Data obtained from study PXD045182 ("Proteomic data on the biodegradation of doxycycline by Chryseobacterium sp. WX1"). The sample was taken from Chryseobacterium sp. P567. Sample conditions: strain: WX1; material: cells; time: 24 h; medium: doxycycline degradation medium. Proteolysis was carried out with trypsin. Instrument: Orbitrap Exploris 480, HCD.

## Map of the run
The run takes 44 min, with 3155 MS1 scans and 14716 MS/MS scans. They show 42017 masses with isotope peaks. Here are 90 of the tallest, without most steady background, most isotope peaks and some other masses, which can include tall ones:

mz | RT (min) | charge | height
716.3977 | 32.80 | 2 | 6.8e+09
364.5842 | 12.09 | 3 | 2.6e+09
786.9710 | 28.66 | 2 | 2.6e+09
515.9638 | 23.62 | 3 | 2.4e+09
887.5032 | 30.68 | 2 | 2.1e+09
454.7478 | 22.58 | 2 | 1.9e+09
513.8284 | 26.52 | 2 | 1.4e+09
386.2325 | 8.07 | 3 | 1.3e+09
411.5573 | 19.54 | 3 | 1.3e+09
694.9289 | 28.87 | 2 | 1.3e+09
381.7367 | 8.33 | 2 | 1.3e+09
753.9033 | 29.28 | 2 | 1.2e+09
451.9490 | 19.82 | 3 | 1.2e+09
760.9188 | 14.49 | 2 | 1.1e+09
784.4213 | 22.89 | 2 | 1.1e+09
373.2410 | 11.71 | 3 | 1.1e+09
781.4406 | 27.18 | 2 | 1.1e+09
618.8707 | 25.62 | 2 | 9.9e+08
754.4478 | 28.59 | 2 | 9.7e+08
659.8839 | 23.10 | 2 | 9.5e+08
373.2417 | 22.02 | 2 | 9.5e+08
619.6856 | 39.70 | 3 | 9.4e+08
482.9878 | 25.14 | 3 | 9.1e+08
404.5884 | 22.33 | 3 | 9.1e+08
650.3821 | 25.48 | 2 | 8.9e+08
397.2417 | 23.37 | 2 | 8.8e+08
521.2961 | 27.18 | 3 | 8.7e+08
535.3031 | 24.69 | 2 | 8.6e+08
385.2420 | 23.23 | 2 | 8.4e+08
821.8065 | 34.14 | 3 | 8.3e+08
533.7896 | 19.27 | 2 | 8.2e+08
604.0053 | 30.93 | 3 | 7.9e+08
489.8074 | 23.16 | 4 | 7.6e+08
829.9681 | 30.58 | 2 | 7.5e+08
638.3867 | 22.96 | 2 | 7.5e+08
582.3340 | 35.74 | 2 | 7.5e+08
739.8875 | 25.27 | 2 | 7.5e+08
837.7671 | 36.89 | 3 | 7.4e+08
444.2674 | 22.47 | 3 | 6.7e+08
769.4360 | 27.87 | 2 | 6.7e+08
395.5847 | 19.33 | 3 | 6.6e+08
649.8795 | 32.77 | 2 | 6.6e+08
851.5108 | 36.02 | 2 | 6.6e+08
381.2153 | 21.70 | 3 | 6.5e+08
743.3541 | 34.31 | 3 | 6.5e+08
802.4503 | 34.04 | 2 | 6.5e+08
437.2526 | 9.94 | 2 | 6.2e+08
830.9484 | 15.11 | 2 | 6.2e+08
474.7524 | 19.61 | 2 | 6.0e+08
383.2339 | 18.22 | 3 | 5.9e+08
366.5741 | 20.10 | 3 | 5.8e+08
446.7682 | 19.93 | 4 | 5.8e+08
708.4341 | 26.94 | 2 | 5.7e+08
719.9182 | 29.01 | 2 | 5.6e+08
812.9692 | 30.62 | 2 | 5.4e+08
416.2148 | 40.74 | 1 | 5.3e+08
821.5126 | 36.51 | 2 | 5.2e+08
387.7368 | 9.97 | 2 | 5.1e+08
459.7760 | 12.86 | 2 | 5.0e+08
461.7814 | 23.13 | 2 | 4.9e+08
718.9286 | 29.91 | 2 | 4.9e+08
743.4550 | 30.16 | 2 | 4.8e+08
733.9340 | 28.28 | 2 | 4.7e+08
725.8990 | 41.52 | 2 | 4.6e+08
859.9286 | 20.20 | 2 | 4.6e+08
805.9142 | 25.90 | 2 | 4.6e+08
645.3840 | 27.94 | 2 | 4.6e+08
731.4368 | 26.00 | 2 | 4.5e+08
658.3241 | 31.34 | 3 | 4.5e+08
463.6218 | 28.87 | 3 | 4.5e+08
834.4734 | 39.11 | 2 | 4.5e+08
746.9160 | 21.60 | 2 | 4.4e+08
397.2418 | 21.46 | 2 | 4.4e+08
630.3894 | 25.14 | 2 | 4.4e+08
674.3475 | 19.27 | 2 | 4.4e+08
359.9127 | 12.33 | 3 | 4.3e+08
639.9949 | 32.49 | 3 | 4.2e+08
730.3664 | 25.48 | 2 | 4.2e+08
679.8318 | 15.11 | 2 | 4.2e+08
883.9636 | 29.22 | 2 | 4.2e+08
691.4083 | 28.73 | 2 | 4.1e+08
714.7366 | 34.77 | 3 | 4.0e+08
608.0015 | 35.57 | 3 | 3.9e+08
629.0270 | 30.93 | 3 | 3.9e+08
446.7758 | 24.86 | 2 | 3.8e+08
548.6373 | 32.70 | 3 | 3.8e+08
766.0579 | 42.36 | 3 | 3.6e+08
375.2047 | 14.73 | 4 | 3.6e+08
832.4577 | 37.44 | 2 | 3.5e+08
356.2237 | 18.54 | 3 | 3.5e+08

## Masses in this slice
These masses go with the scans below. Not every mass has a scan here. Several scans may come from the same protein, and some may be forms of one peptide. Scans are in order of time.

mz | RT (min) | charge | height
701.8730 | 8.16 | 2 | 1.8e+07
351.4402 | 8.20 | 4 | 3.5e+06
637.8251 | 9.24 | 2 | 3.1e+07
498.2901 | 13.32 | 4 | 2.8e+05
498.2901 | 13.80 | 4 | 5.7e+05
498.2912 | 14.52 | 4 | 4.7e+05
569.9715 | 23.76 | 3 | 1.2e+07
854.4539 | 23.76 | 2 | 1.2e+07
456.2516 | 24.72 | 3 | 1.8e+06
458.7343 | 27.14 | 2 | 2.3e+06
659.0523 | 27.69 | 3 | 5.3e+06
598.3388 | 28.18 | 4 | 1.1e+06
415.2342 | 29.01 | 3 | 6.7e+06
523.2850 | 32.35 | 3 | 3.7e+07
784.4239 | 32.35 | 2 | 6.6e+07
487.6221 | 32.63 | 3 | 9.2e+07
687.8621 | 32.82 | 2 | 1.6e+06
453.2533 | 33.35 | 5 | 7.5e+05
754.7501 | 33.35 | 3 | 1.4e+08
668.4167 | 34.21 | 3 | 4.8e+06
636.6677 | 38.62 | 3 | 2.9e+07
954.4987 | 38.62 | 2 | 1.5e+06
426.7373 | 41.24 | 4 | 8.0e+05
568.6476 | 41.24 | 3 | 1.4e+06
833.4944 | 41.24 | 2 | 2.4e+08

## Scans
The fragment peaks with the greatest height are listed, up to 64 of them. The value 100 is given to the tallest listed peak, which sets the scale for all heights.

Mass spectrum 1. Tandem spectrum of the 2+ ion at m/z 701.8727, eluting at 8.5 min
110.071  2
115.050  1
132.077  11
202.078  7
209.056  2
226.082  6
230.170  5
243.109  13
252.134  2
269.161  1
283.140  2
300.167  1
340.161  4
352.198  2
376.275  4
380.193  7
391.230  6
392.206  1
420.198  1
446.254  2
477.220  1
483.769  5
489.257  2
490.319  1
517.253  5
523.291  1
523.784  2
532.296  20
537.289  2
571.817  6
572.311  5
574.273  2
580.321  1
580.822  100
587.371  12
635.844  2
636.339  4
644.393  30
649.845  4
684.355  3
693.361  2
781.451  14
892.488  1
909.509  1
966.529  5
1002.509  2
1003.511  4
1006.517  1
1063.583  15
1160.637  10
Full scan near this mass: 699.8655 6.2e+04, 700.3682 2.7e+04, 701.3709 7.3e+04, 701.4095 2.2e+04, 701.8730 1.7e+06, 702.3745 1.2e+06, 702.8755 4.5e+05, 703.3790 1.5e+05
Match: NQPPGQHGPNK[TMT6plex] (0.99)
Explained peaks: y1 = 376.275, y2 = 490.319, y3 = 587.371, y4 = 644.393, y5 = 781.451, y5++ = 391.230, y6 = 909.509, y7 = 966.529, y7++ = 483.769, y8 = 1063.583, y8++ = 532.296, y9 = 1160.637, y9++ = 580.822, b2 = 243.109, b3 = 340.161, y6-NH3 = 892.488, y8-NH3++ = 523.784, y9-NH3++ = 572.311, y10-NH3++ = 636.339, b2-NH3 = 226.082, prec-NH3++ = 693.361, int(PPG) = 252.134, int(PGQ) = 283.140, int(QPPG) = 380.193, int(PGQH) = 420.198, int(PGQHG) = 477.220, int(PPGQH) = 517.253, int(PPGQHG) = 574.273, imm(H) = 110.071, cleaved tag = 230.170

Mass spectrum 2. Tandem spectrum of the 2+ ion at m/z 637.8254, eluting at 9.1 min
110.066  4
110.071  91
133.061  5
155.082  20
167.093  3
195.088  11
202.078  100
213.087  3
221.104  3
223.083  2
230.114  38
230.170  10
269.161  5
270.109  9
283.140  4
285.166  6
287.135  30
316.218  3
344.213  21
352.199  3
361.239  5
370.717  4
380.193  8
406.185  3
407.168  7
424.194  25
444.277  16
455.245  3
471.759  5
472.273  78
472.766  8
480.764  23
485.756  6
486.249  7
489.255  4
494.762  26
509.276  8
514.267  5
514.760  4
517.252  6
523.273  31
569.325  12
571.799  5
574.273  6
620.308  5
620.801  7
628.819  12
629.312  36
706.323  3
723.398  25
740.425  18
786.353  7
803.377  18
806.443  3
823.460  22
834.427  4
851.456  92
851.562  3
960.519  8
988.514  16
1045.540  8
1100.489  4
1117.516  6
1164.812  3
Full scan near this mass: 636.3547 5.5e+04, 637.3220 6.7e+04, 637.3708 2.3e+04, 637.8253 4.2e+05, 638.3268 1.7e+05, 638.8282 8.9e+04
Match: [TMT6plex]-NQPPGQHGPN (0.99)
Explained peaks: y1 = 133.061, y2 = 230.114, y3 = 287.135, y4 = 424.194, y7 = 706.323, y8 = 803.377, b1 = 344.213, b2 = 472.273, b3 = 569.325, b5 = 723.398, b6 = 851.456, b7 = 988.514, b7++ = 494.762, b8 = 1045.540, b8++ = 523.273, b9++ = 571.799, y2-NH3 = 213.087, y3-NH3 = 270.109, y4-H2O = 406.185, y4-NH3 = 407.168, y8-NH3 = 786.353, b2-NH3 = 455.245, b6-NH3 = 834.427, b7-H2O++ = 485.756, b7-NH3++ = 486.249, b8-H2O++ = 514.267, b8-NH3++ = 514.760, a1 = 316.218, a2 = 444.277, a6 = 823.460, a7 = 960.519, prec-H2O++ = 628.819, prec-NH3++ = 629.312, int(PG) = 155.082, int(HG-CO) = 167.093, int(HG) = 195.088, int(PGQ) = 283.140, int(QPPG) = 380.193, int(PPGQH) = 517.252, int(PPGQHG) = 574.273, imm(H) = 110.071, cleaved tag = 230.170

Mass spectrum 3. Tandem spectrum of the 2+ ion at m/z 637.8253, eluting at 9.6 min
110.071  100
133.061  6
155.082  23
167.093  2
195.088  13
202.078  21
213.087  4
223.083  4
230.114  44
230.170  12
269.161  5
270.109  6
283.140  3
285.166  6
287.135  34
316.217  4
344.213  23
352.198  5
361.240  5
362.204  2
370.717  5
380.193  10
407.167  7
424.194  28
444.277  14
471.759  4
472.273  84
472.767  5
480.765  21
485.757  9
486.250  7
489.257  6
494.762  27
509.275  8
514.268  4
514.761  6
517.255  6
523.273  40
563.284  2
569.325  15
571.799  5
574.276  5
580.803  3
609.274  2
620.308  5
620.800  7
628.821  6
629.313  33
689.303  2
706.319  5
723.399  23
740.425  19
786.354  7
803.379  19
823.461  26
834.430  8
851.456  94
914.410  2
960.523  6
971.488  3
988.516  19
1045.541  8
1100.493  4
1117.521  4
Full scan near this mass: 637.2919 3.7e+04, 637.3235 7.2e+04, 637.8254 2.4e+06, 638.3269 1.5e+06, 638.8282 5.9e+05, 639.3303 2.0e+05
Same precursor as scan 2. Recurring here: scan 2's b8, b8++, b9++, y1, y2, y3, y4 and y8.
Match: [TMT6plex]-NQPPGQHGPN (0.99)
Explained peaks: y1 = 133.061, y2 = 230.114, y3 = 287.135, y4 = 424.194, y6 = 609.274, y8 = 803.379, b1 = 344.213, b2 = 472.273, b3 = 569.325, b5 = 723.399, b6 = 851.456, b7 = 988.516, b7++ = 494.762, b8 = 1045.541, b8++ = 523.273, b9++ = 571.799, y2-NH3 = 213.087, y3-NH3 = 270.109, y4-NH3 = 407.167, y7-NH3 = 689.303, y8-NH3 = 786.354, y9-NH3 = 914.410, b6-NH3 = 834.430, b7-NH3 = 971.488, b7-H2O++ = 485.757, b7-NH3++ = 486.250, b8-H2O++ = 514.268, b8-NH3++ = 514.761, b9-NH3++ = 563.284, a1 = 316.217, a2 = 444.277, a6 = 823.461, a7 = 960.523, prec-H2O++ = 628.821, prec-NH3++ = 629.313, int(PG) = 155.082, int(HG-CO) = 167.093, int(HG) = 195.088, int(PGQ) = 283.140, int(QPPG) = 380.193, int(PPGQH) = 517.255, int(PPGQHG) = 574.276, imm(H) = 110.071, cleaved tag = 230.170

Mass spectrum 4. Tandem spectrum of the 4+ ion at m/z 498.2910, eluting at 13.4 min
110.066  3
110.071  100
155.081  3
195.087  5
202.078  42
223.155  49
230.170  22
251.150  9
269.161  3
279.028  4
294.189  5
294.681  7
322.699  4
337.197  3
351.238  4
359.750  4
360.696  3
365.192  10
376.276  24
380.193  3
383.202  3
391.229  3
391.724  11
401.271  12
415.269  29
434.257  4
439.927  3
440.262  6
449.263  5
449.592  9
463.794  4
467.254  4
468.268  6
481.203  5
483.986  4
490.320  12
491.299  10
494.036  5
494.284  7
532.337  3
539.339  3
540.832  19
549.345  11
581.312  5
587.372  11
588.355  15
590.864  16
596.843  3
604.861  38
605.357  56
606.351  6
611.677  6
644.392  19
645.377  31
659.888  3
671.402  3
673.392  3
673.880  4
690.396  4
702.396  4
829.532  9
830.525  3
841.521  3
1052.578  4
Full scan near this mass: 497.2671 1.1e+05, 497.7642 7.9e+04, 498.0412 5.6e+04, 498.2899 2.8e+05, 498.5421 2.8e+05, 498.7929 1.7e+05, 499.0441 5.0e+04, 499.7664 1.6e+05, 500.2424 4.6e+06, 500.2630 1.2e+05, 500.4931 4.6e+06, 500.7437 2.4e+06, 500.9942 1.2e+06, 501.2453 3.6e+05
Match: [TMT6plex]-K[TMT6plex]NQPPGQHGPN[Deamidated]K[TMT6plex] (0.45) / [TMT6plex]-K[TMT6plex]NQPPGQ[Deamidated]HGPNK[TMT6plex] (0.40)
Same sequence; the site is what is uncertain.
Explained peaks, taking the likeliest candidate: y1 = 376.276, y2 = 491.299, y3 = 588.355, y3++ = 294.681, y4 = 645.377, y5++ = 391.724, y9++ = 581.312, b2++ = 351.238, b3 = 829.532, b3++ = 415.269, b4++ = 463.794, b6++ = 540.832, b7++ = 604.861, b8++ = 673.392, b8+++ = 449.263, b9+++ = 468.268, prec-NH3++++ = 494.036, int(PG) = 155.081, int(HG) = 195.087, int(QPPG) = 380.193, imm(H) = 110.071, cleaved tag = 230.170, prec-NH3++++ 13C = 494.284, b7++ 13C = 605.357

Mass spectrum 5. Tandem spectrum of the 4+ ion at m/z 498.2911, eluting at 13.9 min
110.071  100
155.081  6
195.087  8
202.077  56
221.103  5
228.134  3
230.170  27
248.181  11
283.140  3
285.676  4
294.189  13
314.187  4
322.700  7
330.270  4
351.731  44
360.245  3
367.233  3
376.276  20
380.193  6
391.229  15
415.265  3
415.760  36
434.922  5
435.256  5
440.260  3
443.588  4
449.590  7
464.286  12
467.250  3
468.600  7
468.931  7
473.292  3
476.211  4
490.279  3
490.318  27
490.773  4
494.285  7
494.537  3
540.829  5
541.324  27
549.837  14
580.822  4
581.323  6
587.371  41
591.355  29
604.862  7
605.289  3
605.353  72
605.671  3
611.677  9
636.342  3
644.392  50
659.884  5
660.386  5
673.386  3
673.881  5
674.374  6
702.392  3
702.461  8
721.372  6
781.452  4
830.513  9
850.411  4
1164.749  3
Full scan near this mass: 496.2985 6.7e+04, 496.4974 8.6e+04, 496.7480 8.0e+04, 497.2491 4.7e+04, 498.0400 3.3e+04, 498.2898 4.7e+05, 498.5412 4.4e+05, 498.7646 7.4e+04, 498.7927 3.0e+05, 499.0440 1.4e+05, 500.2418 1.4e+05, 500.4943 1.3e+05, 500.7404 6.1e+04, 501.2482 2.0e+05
Compared with scan 1, the neutral mass is about 587.40 Da heavier. Recurring here: scan 1's y1, y2, y3, y4, y5, y5++ and y9++. Shifted by that mass: that scan's b2 to 830.513 (b3 here).
Match: [TMT6plex]-K[TMT6plex]N[Deamidated]QPPGQHGPNK[TMT6plex] (0.99)
Explained peaks: y1 = 376.276, y2 = 490.318, y3 = 587.371, y3++ = 294.189, y4 = 644.392, y4++ = 322.700, y5 = 781.452, y5++ = 391.229, y9++ = 580.822, b2 = 702.461, b2++ = 351.731, b3 = 830.513, b3++ = 415.760, b4++ = 464.286, b6++ = 541.324, b7++ = 605.353, b8++ = 673.881, b8+++ = 449.590, b9++ = 702.392, b9+++ = 468.600, y2-NH3 = 473.292, y3-NH3++ = 285.676, y4-NH3++ = 314.187, y10-NH3++ = 636.342, int(PG) = 155.081, int(HG) = 195.087, int(PGQ) = 283.140, int(QPPG) = 380.193, imm(H) = 110.071, cleaved tag = 230.170, b9+++ 13C = 468.931

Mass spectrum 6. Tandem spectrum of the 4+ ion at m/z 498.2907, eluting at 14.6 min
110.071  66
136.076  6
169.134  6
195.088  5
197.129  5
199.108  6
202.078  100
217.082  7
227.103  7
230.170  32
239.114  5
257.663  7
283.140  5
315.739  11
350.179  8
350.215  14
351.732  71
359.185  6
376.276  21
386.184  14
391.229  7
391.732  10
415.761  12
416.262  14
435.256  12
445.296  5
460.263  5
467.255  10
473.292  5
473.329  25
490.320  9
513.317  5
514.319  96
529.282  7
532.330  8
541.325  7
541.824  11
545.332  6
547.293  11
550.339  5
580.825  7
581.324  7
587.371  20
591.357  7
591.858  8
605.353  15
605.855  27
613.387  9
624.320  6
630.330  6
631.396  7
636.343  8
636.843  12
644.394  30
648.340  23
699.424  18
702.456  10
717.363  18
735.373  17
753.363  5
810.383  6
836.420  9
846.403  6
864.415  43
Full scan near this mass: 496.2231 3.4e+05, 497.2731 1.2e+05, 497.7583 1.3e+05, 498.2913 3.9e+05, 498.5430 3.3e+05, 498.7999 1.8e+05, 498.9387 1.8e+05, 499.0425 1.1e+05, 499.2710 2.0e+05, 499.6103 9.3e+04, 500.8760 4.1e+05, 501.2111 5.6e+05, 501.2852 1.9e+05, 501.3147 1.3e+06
The same precursor as scan 5. Shared peaks include that scan's b6++, b7++, y1, y2, y3, y4, y5++ and y9++.
Match: [TMT6plex]-K[TMT6plex]N[Deamidated]QPPGQHGPNK[TMT6plex] (0.99)
Explained peaks: y1 = 376.276, y2 = 490.320, y3 = 587.371, y4 = 644.394, y5++ = 391.229, y9++ = 580.825, b2 = 702.456, b2++ = 351.732, b3++ = 415.761, b6++ = 541.325, b7++ = 605.353, y2-NH3 = 473.292, y10-NH3++ = 636.343, int(PGQ) = 283.140, imm(H) = 110.071, cleaved tag = 230.170, y9++ 13C = 581.324, y10-NH3++ 13C = 636.843

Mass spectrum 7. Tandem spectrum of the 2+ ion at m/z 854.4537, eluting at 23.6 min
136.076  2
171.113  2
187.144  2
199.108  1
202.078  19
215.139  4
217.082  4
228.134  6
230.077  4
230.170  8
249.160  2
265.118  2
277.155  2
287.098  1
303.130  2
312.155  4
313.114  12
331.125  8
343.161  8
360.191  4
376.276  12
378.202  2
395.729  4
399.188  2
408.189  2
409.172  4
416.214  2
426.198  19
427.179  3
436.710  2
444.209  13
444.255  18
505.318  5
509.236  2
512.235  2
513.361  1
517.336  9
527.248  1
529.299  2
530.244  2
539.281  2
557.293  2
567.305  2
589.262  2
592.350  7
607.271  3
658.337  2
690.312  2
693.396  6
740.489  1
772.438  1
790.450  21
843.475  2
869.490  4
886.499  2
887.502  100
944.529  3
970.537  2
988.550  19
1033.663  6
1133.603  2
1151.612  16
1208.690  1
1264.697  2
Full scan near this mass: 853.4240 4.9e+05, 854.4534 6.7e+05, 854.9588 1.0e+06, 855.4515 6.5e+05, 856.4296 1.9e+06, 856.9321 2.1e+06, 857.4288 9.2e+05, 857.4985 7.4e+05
Match: INDTIYTPPTSEK[TMT6plex] (0.99)
Explained peaks: y1 = 376.276, y2 = 505.318, y3 = 592.350, y4 = 693.396, y5 = 790.450, y6 = 887.502, y6++ = 444.255, y7 = 988.550, y8 = 1151.612, y9 = 1264.697, b2 = 228.134, b3 = 343.161, b4 = 444.209, b5 = 557.293, y5-H2O = 772.438, y6-H2O = 869.490, y7-H2O = 970.537, y8-H2O = 1133.603, y8-H2O++ = 567.305, b4-H2O = 426.198, b4-NH3 = 427.179, b5-H2O = 539.281, a4 = 416.214, a5 = 529.299, int(TP-CO) = 171.113, int(TI-CO) = 187.144, int(TP) = 199.108, int(TI) = 215.139, int(DT) = 217.082, int(ND) = 230.077, int(IY-CO) = 249.160, int(YT) = 265.118, int(IY) = 277.155, int(NDT-H2O) = 313.114, int(NDT) = 331.125, int(TIY-H2O) = 360.191, int(TIY) = 378.202, int(PPTSE) = 512.235, imm(Y) = 136.076, cleaved tag = 230.170

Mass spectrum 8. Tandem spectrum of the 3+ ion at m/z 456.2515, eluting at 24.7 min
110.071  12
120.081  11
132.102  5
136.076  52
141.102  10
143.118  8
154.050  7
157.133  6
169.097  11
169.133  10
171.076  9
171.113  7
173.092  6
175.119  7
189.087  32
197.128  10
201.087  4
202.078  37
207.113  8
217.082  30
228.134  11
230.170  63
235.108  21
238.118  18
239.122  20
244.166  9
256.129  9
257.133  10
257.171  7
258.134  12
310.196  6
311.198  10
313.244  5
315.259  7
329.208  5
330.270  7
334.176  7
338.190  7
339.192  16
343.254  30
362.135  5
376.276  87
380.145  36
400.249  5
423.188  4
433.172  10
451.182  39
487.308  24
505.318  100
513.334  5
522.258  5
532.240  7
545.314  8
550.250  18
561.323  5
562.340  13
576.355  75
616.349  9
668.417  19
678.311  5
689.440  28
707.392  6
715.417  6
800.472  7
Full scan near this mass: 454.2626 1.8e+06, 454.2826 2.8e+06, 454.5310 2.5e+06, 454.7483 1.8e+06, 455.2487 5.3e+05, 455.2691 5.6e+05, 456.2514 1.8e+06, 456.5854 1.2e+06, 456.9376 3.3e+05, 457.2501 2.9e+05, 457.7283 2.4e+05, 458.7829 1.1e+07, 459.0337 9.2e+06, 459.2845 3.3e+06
Match: SEYAVQLAEK[TMT6plex] (0.99)
Explained peaks: y1 = 376.276, y2 = 505.318, y3 = 576.355, y4 = 689.440, b2 = 217.082, b3 = 380.145, b4 = 451.182, b5 = 550.250, b6 = 678.311, y2-H2O = 487.308, y5-NH3 = 800.472, y5-H2O++ = 400.249, b3-H2O = 362.135, b4-H2O = 433.172, b5-H2O = 532.240, a2 = 189.087, a4 = 423.188, a5 = 522.258, int(AV-CO) = 143.118, int(AV) = 171.113, int(AE-CO) = 173.092, int(AE) = 201.087, int(YA-CO) = 207.113, int(VQ) = 228.134, int(YA) = 235.108, int(YAV) = 334.176, imm(Y) = 136.076, cleaved tag = 230.170

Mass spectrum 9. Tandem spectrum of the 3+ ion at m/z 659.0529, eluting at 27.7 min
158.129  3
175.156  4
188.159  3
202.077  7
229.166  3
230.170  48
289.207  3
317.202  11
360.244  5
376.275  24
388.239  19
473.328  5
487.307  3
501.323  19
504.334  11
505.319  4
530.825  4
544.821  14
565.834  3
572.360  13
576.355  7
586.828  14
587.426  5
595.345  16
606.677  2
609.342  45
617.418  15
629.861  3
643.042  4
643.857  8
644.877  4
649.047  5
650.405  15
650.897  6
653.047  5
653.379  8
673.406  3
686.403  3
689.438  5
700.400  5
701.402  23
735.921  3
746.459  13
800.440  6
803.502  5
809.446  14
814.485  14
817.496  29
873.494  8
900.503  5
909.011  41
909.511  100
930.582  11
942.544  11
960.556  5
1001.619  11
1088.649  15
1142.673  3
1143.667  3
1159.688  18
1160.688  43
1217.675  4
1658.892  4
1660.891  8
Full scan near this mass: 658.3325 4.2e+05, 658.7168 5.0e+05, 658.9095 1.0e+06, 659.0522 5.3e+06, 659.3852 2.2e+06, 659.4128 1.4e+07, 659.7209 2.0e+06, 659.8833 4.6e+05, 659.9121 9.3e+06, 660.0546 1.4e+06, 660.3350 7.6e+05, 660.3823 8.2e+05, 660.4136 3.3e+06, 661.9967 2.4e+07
Match: not identified

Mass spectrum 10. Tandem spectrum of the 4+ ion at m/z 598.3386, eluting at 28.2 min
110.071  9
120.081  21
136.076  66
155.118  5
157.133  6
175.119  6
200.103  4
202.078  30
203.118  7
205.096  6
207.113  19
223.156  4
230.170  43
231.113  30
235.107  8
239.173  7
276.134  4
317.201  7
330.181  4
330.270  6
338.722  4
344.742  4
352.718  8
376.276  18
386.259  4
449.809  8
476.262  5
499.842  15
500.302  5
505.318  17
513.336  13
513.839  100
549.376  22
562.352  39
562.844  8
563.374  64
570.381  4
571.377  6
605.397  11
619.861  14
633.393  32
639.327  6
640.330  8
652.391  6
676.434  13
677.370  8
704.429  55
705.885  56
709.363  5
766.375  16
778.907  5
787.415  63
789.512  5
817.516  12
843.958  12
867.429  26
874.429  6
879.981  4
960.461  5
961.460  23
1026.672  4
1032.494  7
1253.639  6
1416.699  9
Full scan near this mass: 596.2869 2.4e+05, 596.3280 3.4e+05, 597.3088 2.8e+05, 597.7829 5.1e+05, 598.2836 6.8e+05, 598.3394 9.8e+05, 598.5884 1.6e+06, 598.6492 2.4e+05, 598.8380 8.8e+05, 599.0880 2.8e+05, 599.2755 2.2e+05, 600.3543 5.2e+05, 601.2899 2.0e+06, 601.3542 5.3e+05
Match: K[TMT6plex]FGAAIYGDDK[TMT6plex]NFEK[TMT6plex] (0.99)
Explained peaks: y1 = 376.276, y2 = 505.318, y3 = 652.391, y6++ = 619.861, y7++ = 677.370, y8++ = 705.885, y9++ = 787.415, y10++ = 843.958, b3 = 562.352, b4 = 633.393, b4++ = 317.201, b5 = 704.429, b5++ = 352.718, b6 = 817.516, y9-NH3++ = 778.907, a1 = 330.270, a4 = 605.397, a5 = 676.434, int(GAA) = 200.103, int(FG) = 205.096, int(FGA) = 276.134, imm(F) = 120.081, imm(Y) = 136.076, cleaved tag = 230.170

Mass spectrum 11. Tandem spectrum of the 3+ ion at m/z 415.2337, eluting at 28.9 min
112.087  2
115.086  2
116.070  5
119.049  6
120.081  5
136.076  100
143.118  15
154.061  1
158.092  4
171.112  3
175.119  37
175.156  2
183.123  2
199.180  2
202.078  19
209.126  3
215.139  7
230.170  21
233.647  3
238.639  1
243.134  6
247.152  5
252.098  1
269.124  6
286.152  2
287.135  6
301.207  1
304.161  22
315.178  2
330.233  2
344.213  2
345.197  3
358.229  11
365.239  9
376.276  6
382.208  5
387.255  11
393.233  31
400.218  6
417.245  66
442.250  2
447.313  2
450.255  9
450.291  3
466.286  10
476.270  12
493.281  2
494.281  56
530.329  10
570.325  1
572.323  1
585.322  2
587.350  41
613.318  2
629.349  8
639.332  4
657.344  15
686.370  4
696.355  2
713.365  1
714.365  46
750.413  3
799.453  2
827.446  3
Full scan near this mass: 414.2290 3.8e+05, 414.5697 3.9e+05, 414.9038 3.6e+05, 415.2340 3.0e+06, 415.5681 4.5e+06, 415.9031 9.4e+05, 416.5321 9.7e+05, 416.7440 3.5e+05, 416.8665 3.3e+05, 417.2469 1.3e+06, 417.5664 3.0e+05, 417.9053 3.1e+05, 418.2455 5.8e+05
Match: [TMT6plex]-YTYGILER (0.99)
Explained peaks: y1 = 175.119, y2 = 304.161, y3 = 417.245, y3++ = 209.126, y4 = 530.329, y5 = 587.350, y6 = 750.413, b1 = 393.233, b2 = 494.281, b3 = 657.344, b4 = 714.365, b5 = 827.446, y1-NH3 = 158.092, y2-H2O = 286.152, y2-NH3 = 287.135, y3-NH3 = 400.218, y5-NH3 = 570.325, b2-H2O = 476.270, b3-H2O = 639.332, b4-H2O = 696.355, a1 = 365.239, a2 = 466.286, a3 = 629.349, a4 = 686.370, a5 = 799.453, int(GI-CO) = 143.118, int(GI) = 171.112, int(LE-CO) = 215.139, int(LE) = 243.134, imm(R-NH3) = 112.087, imm(Y) = 136.076, cleaved tag = 230.170

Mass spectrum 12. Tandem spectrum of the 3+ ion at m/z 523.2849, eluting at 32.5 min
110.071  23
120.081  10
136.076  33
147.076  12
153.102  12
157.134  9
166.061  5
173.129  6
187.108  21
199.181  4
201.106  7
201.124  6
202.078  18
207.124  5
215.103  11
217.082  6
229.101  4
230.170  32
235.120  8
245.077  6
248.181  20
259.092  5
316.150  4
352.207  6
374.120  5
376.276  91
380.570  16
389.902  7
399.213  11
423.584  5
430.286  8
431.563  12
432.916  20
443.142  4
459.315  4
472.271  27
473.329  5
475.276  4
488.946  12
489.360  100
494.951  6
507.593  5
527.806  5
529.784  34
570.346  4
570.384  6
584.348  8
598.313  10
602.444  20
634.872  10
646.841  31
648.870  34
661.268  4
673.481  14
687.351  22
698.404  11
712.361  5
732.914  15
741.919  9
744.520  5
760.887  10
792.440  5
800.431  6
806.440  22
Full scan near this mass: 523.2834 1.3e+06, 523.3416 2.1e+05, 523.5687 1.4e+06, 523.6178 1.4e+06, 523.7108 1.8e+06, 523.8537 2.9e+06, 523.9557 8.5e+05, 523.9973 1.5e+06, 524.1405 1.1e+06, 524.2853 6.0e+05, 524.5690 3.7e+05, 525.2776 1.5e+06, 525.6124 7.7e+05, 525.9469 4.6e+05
Match: LSDEESYAAILK[TMT6plex] (0.99)
Explained peaks: y1 = 376.276, y2 = 489.360, y3 = 602.444, y4 = 673.481, y5 = 744.520, b2 = 201.124, b3 = 316.150, b6 = 661.268, a2 = 173.129, int(DEE) = 374.120, imm(Y) = 136.076, cleaved tag = 230.170

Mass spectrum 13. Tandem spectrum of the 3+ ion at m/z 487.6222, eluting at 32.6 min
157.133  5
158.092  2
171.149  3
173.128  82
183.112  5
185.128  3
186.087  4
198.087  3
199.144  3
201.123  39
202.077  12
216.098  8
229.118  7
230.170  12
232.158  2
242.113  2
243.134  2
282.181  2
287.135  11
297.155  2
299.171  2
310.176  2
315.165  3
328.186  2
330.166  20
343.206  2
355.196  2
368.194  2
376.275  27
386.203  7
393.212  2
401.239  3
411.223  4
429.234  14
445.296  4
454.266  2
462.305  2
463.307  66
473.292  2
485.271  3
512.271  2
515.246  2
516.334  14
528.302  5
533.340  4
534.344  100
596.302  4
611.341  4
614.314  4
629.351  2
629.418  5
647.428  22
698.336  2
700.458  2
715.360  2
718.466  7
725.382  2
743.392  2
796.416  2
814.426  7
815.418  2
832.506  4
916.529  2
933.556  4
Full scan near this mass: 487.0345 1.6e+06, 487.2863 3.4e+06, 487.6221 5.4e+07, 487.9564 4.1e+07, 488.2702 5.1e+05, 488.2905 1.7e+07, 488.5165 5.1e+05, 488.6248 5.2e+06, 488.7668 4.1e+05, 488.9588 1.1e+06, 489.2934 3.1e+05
Match: SLEVVTNALASK[TMT6plex] (0.99)
Explained peaks: y1 = 376.275, y2 = 463.307, y2++ = 232.158, y3 = 534.344, y4 = 647.428, y5 = 718.466, y6 = 832.506, y7 = 933.556, b2 = 201.123, b3 = 330.166, b4 = 429.234, b5 = 528.302, b6 = 629.351, b7 = 743.392, b8 = 814.426, y2-H2O = 445.296, y3-H2O = 516.334, y4-H2O = 629.418, y5-H2O = 700.458, y7-NH3 = 916.529, b2-H2O = 183.112, b4-H2O = 411.223, b6-H2O = 611.341, b7-H2O = 725.382, b8-H2O = 796.416, a2 = 173.128, a4 = 401.239, int(AL-CO) = 157.133, int(NA-CO) = 158.092, int(VV-CO) = 171.149, int(AL) = 185.128, int(NA) = 186.087, int(TN-H2O) = 198.087, int(VV) = 199.144, int(TN) = 216.098, int(EV) = 229.118, int(LE) = 243.134, int(TNA) = 287.135, int(VTN-H2O) = 297.155, int(NAL) = 299.171, int(EVV-H2O) = 310.176, int(VTN) = 315.165, int(EVV) = 328.186, int(VTNA) = 386.203, cleaved tag = 230.170

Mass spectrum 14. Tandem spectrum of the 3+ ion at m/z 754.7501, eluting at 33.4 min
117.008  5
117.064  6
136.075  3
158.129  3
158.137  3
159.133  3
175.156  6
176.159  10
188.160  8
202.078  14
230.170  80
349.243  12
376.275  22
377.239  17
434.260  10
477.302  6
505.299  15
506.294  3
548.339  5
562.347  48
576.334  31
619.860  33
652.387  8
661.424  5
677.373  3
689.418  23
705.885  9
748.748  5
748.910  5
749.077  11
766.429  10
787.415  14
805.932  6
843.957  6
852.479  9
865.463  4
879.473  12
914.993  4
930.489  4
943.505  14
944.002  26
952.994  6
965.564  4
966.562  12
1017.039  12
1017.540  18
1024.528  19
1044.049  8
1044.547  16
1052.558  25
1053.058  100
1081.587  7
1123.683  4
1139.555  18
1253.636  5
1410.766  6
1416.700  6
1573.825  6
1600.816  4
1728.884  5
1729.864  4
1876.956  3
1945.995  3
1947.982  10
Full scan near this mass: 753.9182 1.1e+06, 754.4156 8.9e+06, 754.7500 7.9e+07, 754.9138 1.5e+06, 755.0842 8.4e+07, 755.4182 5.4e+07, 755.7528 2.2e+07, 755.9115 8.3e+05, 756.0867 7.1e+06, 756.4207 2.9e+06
Compared with scan 10, this peptide measures about 128.10 Da lighter. The peaks in common include scan 10's y1, y3, y6++, y7++, y8++, y9++ and y10++. Shifted by that mass: scan 10's b3 to 434.260 (b2 here), b4 to 505.299 (b3 here), b5 to 576.334 (b4 here), b6 to 689.418 (b5 here).
Match: [TMT6plex]-FGAAIYGDDK[TMT6plex]NFEK[TMT6plex] (0.99)
Explained peaks: y1 = 376.275, y3 = 652.387, y4 = 766.429, y5 = 1123.683, y5++ = 562.347, y6++ = 619.860, y7++ = 677.373, y8 = 1410.766, y8++ = 705.885, y9 = 1573.825, y9++ = 787.415, y10++ = 843.957, y12++ = 914.993, y13++ = 943.505, b1 = 377.239, b2 = 434.260, b3 = 505.299, b4 = 576.334, b5 = 689.418, b6 = 852.479, b8 = 1024.528, b9 = 1139.555, b10++ = 748.910, b11++ = 805.932, b12++ = 879.473, a1 = 349.243, a3 = 477.302, a4 = 548.339, a5 = 661.424, prec-H2O+++ = 748.748, prec-NH3+++ = 749.077, imm(Y) = 136.075, cleaved tag = 230.170, y13++ 13C = 944.002

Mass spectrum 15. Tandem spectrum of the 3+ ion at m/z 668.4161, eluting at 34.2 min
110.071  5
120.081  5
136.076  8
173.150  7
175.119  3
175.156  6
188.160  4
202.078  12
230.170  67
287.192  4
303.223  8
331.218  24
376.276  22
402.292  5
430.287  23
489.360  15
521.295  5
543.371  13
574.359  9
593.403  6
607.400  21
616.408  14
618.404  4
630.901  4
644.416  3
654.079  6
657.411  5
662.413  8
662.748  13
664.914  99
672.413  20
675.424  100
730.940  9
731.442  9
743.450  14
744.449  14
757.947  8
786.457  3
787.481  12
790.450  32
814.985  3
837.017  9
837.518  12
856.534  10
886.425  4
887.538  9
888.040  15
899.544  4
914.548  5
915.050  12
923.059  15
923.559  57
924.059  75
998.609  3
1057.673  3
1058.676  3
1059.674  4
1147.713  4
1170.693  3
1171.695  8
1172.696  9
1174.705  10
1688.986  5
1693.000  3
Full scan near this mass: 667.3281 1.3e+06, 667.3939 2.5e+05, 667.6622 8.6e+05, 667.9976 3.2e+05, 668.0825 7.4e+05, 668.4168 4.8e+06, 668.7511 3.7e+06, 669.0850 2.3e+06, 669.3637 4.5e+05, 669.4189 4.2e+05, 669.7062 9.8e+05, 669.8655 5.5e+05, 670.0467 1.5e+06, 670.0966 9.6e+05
Match: [TMT6plex]-TVIEALK[TMT6plex]N[Deamidated]GELK[TMT6plex] (0.99)
Explained peaks: y1 = 376.276, y2 = 489.360, y3 = 618.404, y4 = 675.424, y5 = 790.450, y6 = 1147.713, y6++ = 574.359, y7++ = 630.901, y9++ = 730.940, y10++ = 787.481, y11++ = 837.017, b1 = 331.218, b2 = 430.287, b3 = 543.371, b4 = 672.413, b5 = 743.450, b6 = 856.534, b7++ = 607.400, b8++ = 664.914, b10++ = 757.947, y4-H2O = 657.411, a1 = 303.223, a2 = 402.292, a4 = 644.416, prec-H2O+++ = 662.413, prec-NH3+++ = 662.748, cleaved tag = 230.170, y9++ 13C = 731.442, y11++ 13C = 837.518

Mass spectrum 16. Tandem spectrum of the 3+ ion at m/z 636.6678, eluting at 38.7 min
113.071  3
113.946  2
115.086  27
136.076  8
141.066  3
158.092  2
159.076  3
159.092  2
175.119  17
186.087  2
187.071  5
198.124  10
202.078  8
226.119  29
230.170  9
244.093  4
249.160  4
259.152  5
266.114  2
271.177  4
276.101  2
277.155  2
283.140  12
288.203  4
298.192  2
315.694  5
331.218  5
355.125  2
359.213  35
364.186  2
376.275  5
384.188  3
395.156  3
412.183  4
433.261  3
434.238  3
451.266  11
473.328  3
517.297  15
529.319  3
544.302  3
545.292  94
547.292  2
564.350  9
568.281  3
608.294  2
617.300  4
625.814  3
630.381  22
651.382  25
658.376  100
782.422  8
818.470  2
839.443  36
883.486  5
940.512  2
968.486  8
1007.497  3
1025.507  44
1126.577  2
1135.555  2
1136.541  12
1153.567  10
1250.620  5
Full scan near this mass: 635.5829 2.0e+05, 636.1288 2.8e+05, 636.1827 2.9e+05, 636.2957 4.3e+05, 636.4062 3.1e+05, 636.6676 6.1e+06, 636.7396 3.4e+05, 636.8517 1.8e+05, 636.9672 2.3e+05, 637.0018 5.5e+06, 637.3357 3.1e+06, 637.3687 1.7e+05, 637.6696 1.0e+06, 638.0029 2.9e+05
Match: [TMT6plex]-EWIPQGEGMSLYIR (0.99)
Explained peaks: y1 = 175.119, y2 = 288.203, y3 = 451.266, y4 = 564.350, y5 = 651.382, y6 = 782.422, y7 = 839.443, y8 = 968.486, y9 = 1025.507, y10 = 1153.567, y11 = 1250.620, y11++ = 625.814, b1 = 359.213, b2 = 545.292, b3 = 658.376, b5 = 883.486, b6 = 940.512, b8 = 1126.577, y1-NH3 = 158.092, y2-NH3 = 271.177, y3-NH3 = 434.238, y9-H2O = 1007.497, y10-H2O = 1135.555, y10-NH3 = 1136.541, y10-H2O++ = 568.281, y11-NH3++ = 617.300, a1 = 331.218, a2 = 517.297, a3 = 630.381, int(GE-CO) = 159.076, int(QG) = 186.087, int(GE) = 187.071, int(PQ-CO) = 198.124, int(PQ) = 226.119, int(GEG) = 244.093, int(LY-CO) = 249.160, int(GMS) = 276.101, int(LY) = 277.155, int(PQG) = 283.140, int(SLY) = 364.186, int(PQGE) = 412.183, imm(Y) = 136.076, imm(W) = 159.092, cleaved tag = 230.170

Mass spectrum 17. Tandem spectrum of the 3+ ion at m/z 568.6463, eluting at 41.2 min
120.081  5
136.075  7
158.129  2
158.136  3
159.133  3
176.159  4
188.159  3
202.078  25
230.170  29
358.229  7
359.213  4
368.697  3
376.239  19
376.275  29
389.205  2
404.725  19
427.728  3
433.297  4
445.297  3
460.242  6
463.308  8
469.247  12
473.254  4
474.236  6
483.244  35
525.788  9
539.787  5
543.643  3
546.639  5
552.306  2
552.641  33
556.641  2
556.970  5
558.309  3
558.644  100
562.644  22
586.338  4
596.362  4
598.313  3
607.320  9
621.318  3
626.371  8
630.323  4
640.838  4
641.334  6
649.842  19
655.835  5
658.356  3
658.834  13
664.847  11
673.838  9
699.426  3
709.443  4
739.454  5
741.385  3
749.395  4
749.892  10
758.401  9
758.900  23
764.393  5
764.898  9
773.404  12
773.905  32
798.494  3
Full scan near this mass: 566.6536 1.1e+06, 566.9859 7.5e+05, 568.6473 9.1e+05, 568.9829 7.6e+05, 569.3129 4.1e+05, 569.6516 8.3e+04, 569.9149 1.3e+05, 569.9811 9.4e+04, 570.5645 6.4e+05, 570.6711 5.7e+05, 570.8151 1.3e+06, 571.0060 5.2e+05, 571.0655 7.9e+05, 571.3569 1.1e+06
Match: [TMT6plex]-ENLIVELYSK[TMT6plex], carrying a calcium ion in place of two protons (+37.947 Da) at an undetermined site (0.90)
Explained peaks: y1 = 376.275, y2 = 463.308, y3 = 626.371, y4 = 739.454, b1 = 359.213, b2 = 473.254, b3 = 586.338, b4 = 699.426, b5 = 798.494, y2-H2O = 445.297, y9-NH3++ = 664.847, prec-H2O+++ = 562.644, imm(Y) = 136.075, cleaved tag = 230.170

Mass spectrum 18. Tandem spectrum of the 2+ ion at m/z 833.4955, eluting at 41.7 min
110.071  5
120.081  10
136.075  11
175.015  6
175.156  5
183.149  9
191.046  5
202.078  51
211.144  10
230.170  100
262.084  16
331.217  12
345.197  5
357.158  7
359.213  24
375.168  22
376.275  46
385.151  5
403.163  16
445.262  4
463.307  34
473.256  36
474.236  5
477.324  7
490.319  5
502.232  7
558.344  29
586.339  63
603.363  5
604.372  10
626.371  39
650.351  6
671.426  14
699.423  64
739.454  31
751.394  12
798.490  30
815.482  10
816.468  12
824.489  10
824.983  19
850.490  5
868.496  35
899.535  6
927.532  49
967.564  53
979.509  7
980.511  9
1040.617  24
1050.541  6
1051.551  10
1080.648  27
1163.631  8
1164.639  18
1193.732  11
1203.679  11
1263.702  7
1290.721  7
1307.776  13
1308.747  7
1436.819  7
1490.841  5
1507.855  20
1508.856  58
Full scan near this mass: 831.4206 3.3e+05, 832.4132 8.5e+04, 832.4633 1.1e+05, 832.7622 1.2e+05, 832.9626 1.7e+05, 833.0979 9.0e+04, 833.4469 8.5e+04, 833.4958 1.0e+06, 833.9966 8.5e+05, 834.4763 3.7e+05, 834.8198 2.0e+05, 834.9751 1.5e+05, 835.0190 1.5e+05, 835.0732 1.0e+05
Compared with scan 17, the neutral mass is about 37.94 Da lighter. Recurring here: that scan's b2, b3, b4, b5, y1, y2, y3 and y4.
Match: [TMT6plex]-ENLIVELYSK[TMT6plex] (0.99)
Explained peaks: y1 = 376.275, y2 = 463.307, y3 = 626.371, y4 = 739.454, y5 = 868.496, y6 = 967.564, y7 = 1080.648, y8 = 1193.732, y9 = 1307.776, b1 = 359.213, b2 = 473.256, b3 = 586.339, b4 = 699.423, b5 = 798.490, b6 = 927.532, b7 = 1040.617, b8 = 1203.679, b9 = 1290.721, y5-H2O = 850.490, a1 = 331.217, a2 = 445.262, a3 = 558.344, a4 = 671.426, a6 = 899.535, prec-H2O++ = 824.489, prec-NH3++ = 824.983, imm(Y) = 136.075, cleaved tag = 230.170

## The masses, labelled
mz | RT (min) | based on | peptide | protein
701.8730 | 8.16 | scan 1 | NQPPGQHGPNK[TMT6plex] | rpsD
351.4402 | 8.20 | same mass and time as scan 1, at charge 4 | NQPPGQHGPNK[TMT6plex] | rpsD
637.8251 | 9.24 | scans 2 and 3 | [TMT6plex]-NQPPGQHGPN | rpsD
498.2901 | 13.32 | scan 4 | [TMT6plex]-K[TMT6plex]NQPPGQHGPN[Deamidated]K[TMT6plex] (site uncertain) | rpsD
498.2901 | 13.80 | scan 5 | [TMT6plex]-K[TMT6plex]N[Deamidated]QPPGQHGPNK[TMT6plex] | rpsD
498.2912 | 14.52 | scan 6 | [TMT6plex]-K[TMT6plex]N[Deamidated]QPPGQHGPNK[TMT6plex] | rpsD
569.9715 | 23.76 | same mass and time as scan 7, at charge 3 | INDTIYTPPTSEK[TMT6plex] | Branched-chain-amino-acid aminotransferase (A0A411DT64)
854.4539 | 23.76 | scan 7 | INDTIYTPPTSEK[TMT6plex] | Branched-chain-amino-acid aminotransferase (A0A411DT64)
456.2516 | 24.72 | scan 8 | SEYAVQLAEK[TMT6plex] | rpsD
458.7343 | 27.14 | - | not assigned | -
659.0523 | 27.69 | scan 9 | not assigned | -
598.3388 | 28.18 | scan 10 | K[TMT6plex]FGAAIYGDDK[TMT6plex]NFEK[TMT6plex] | rpsD
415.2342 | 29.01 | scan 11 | [TMT6plex]-YTYGILER | rpsD
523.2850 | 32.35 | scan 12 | LSDEESYAAILK[TMT6plex] | Branched-chain-amino-acid aminotransferase (A0A411DT64)
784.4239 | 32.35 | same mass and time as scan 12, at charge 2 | LSDEESYAAILK[TMT6plex] | Branched-chain-amino-acid aminotransferase (A0A411DT64)
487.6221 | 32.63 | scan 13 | SLEVVTNALASK[TMT6plex] | a variant or close relative of rpsD
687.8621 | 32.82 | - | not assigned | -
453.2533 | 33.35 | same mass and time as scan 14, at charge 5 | [TMT6plex]-FGAAIYGDDK[TMT6plex]NFEK[TMT6plex] | rpsD
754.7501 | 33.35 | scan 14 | [TMT6plex]-FGAAIYGDDK[TMT6plex]NFEK[TMT6plex] | rpsD
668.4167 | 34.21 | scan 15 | [TMT6plex]-TVIEALK[TMT6plex]N[Deamidated]GELK[TMT6plex] | Branched-chain-amino-acid aminotransferase (A0A411DT64)
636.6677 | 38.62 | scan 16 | [TMT6plex]-EWIPQGEGMSLYIR | Branched-chain-amino-acid aminotransferase (A0A411DT64)
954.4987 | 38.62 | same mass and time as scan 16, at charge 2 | [TMT6plex]-EWIPQGEGMSLYIR | Branched-chain-amino-acid aminotransferase (A0A411DT64)
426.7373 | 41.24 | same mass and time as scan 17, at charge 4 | [TMT6plex]-ENLIVELYSK[TMT6plex] and a calcium ion in place of two protons (+37.947 Da), position not fixed by the fragments | rpsD
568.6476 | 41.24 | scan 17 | [TMT6plex]-ENLIVELYSK[TMT6plex] and a calcium ion in place of two protons (+37.947 Da), position not fixed by the fragments | rpsD
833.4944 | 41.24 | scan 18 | [TMT6plex]-ENLIVELYSK[TMT6plex] | rpsD

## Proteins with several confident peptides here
- Scans 1, 2, 3, 4, 5, 6, 8, 10, 11, 13, 14, 17 and 18: 9 peptides of Small ribosomal subunit protein uS4 (rpsD, A0A0N0IVD3, Chryseobacterium indologenes) or of its close relatives.
- Scans 7, 12, 15 and 16: 4 peptides of Branched-chain-amino-acid aminotransferase (EU348_21215, A0A411DT64, Chryseobacterium indologenes). These scans cover residues 121-134, 235-247, 277-288 and 317-328 of its 356 residues.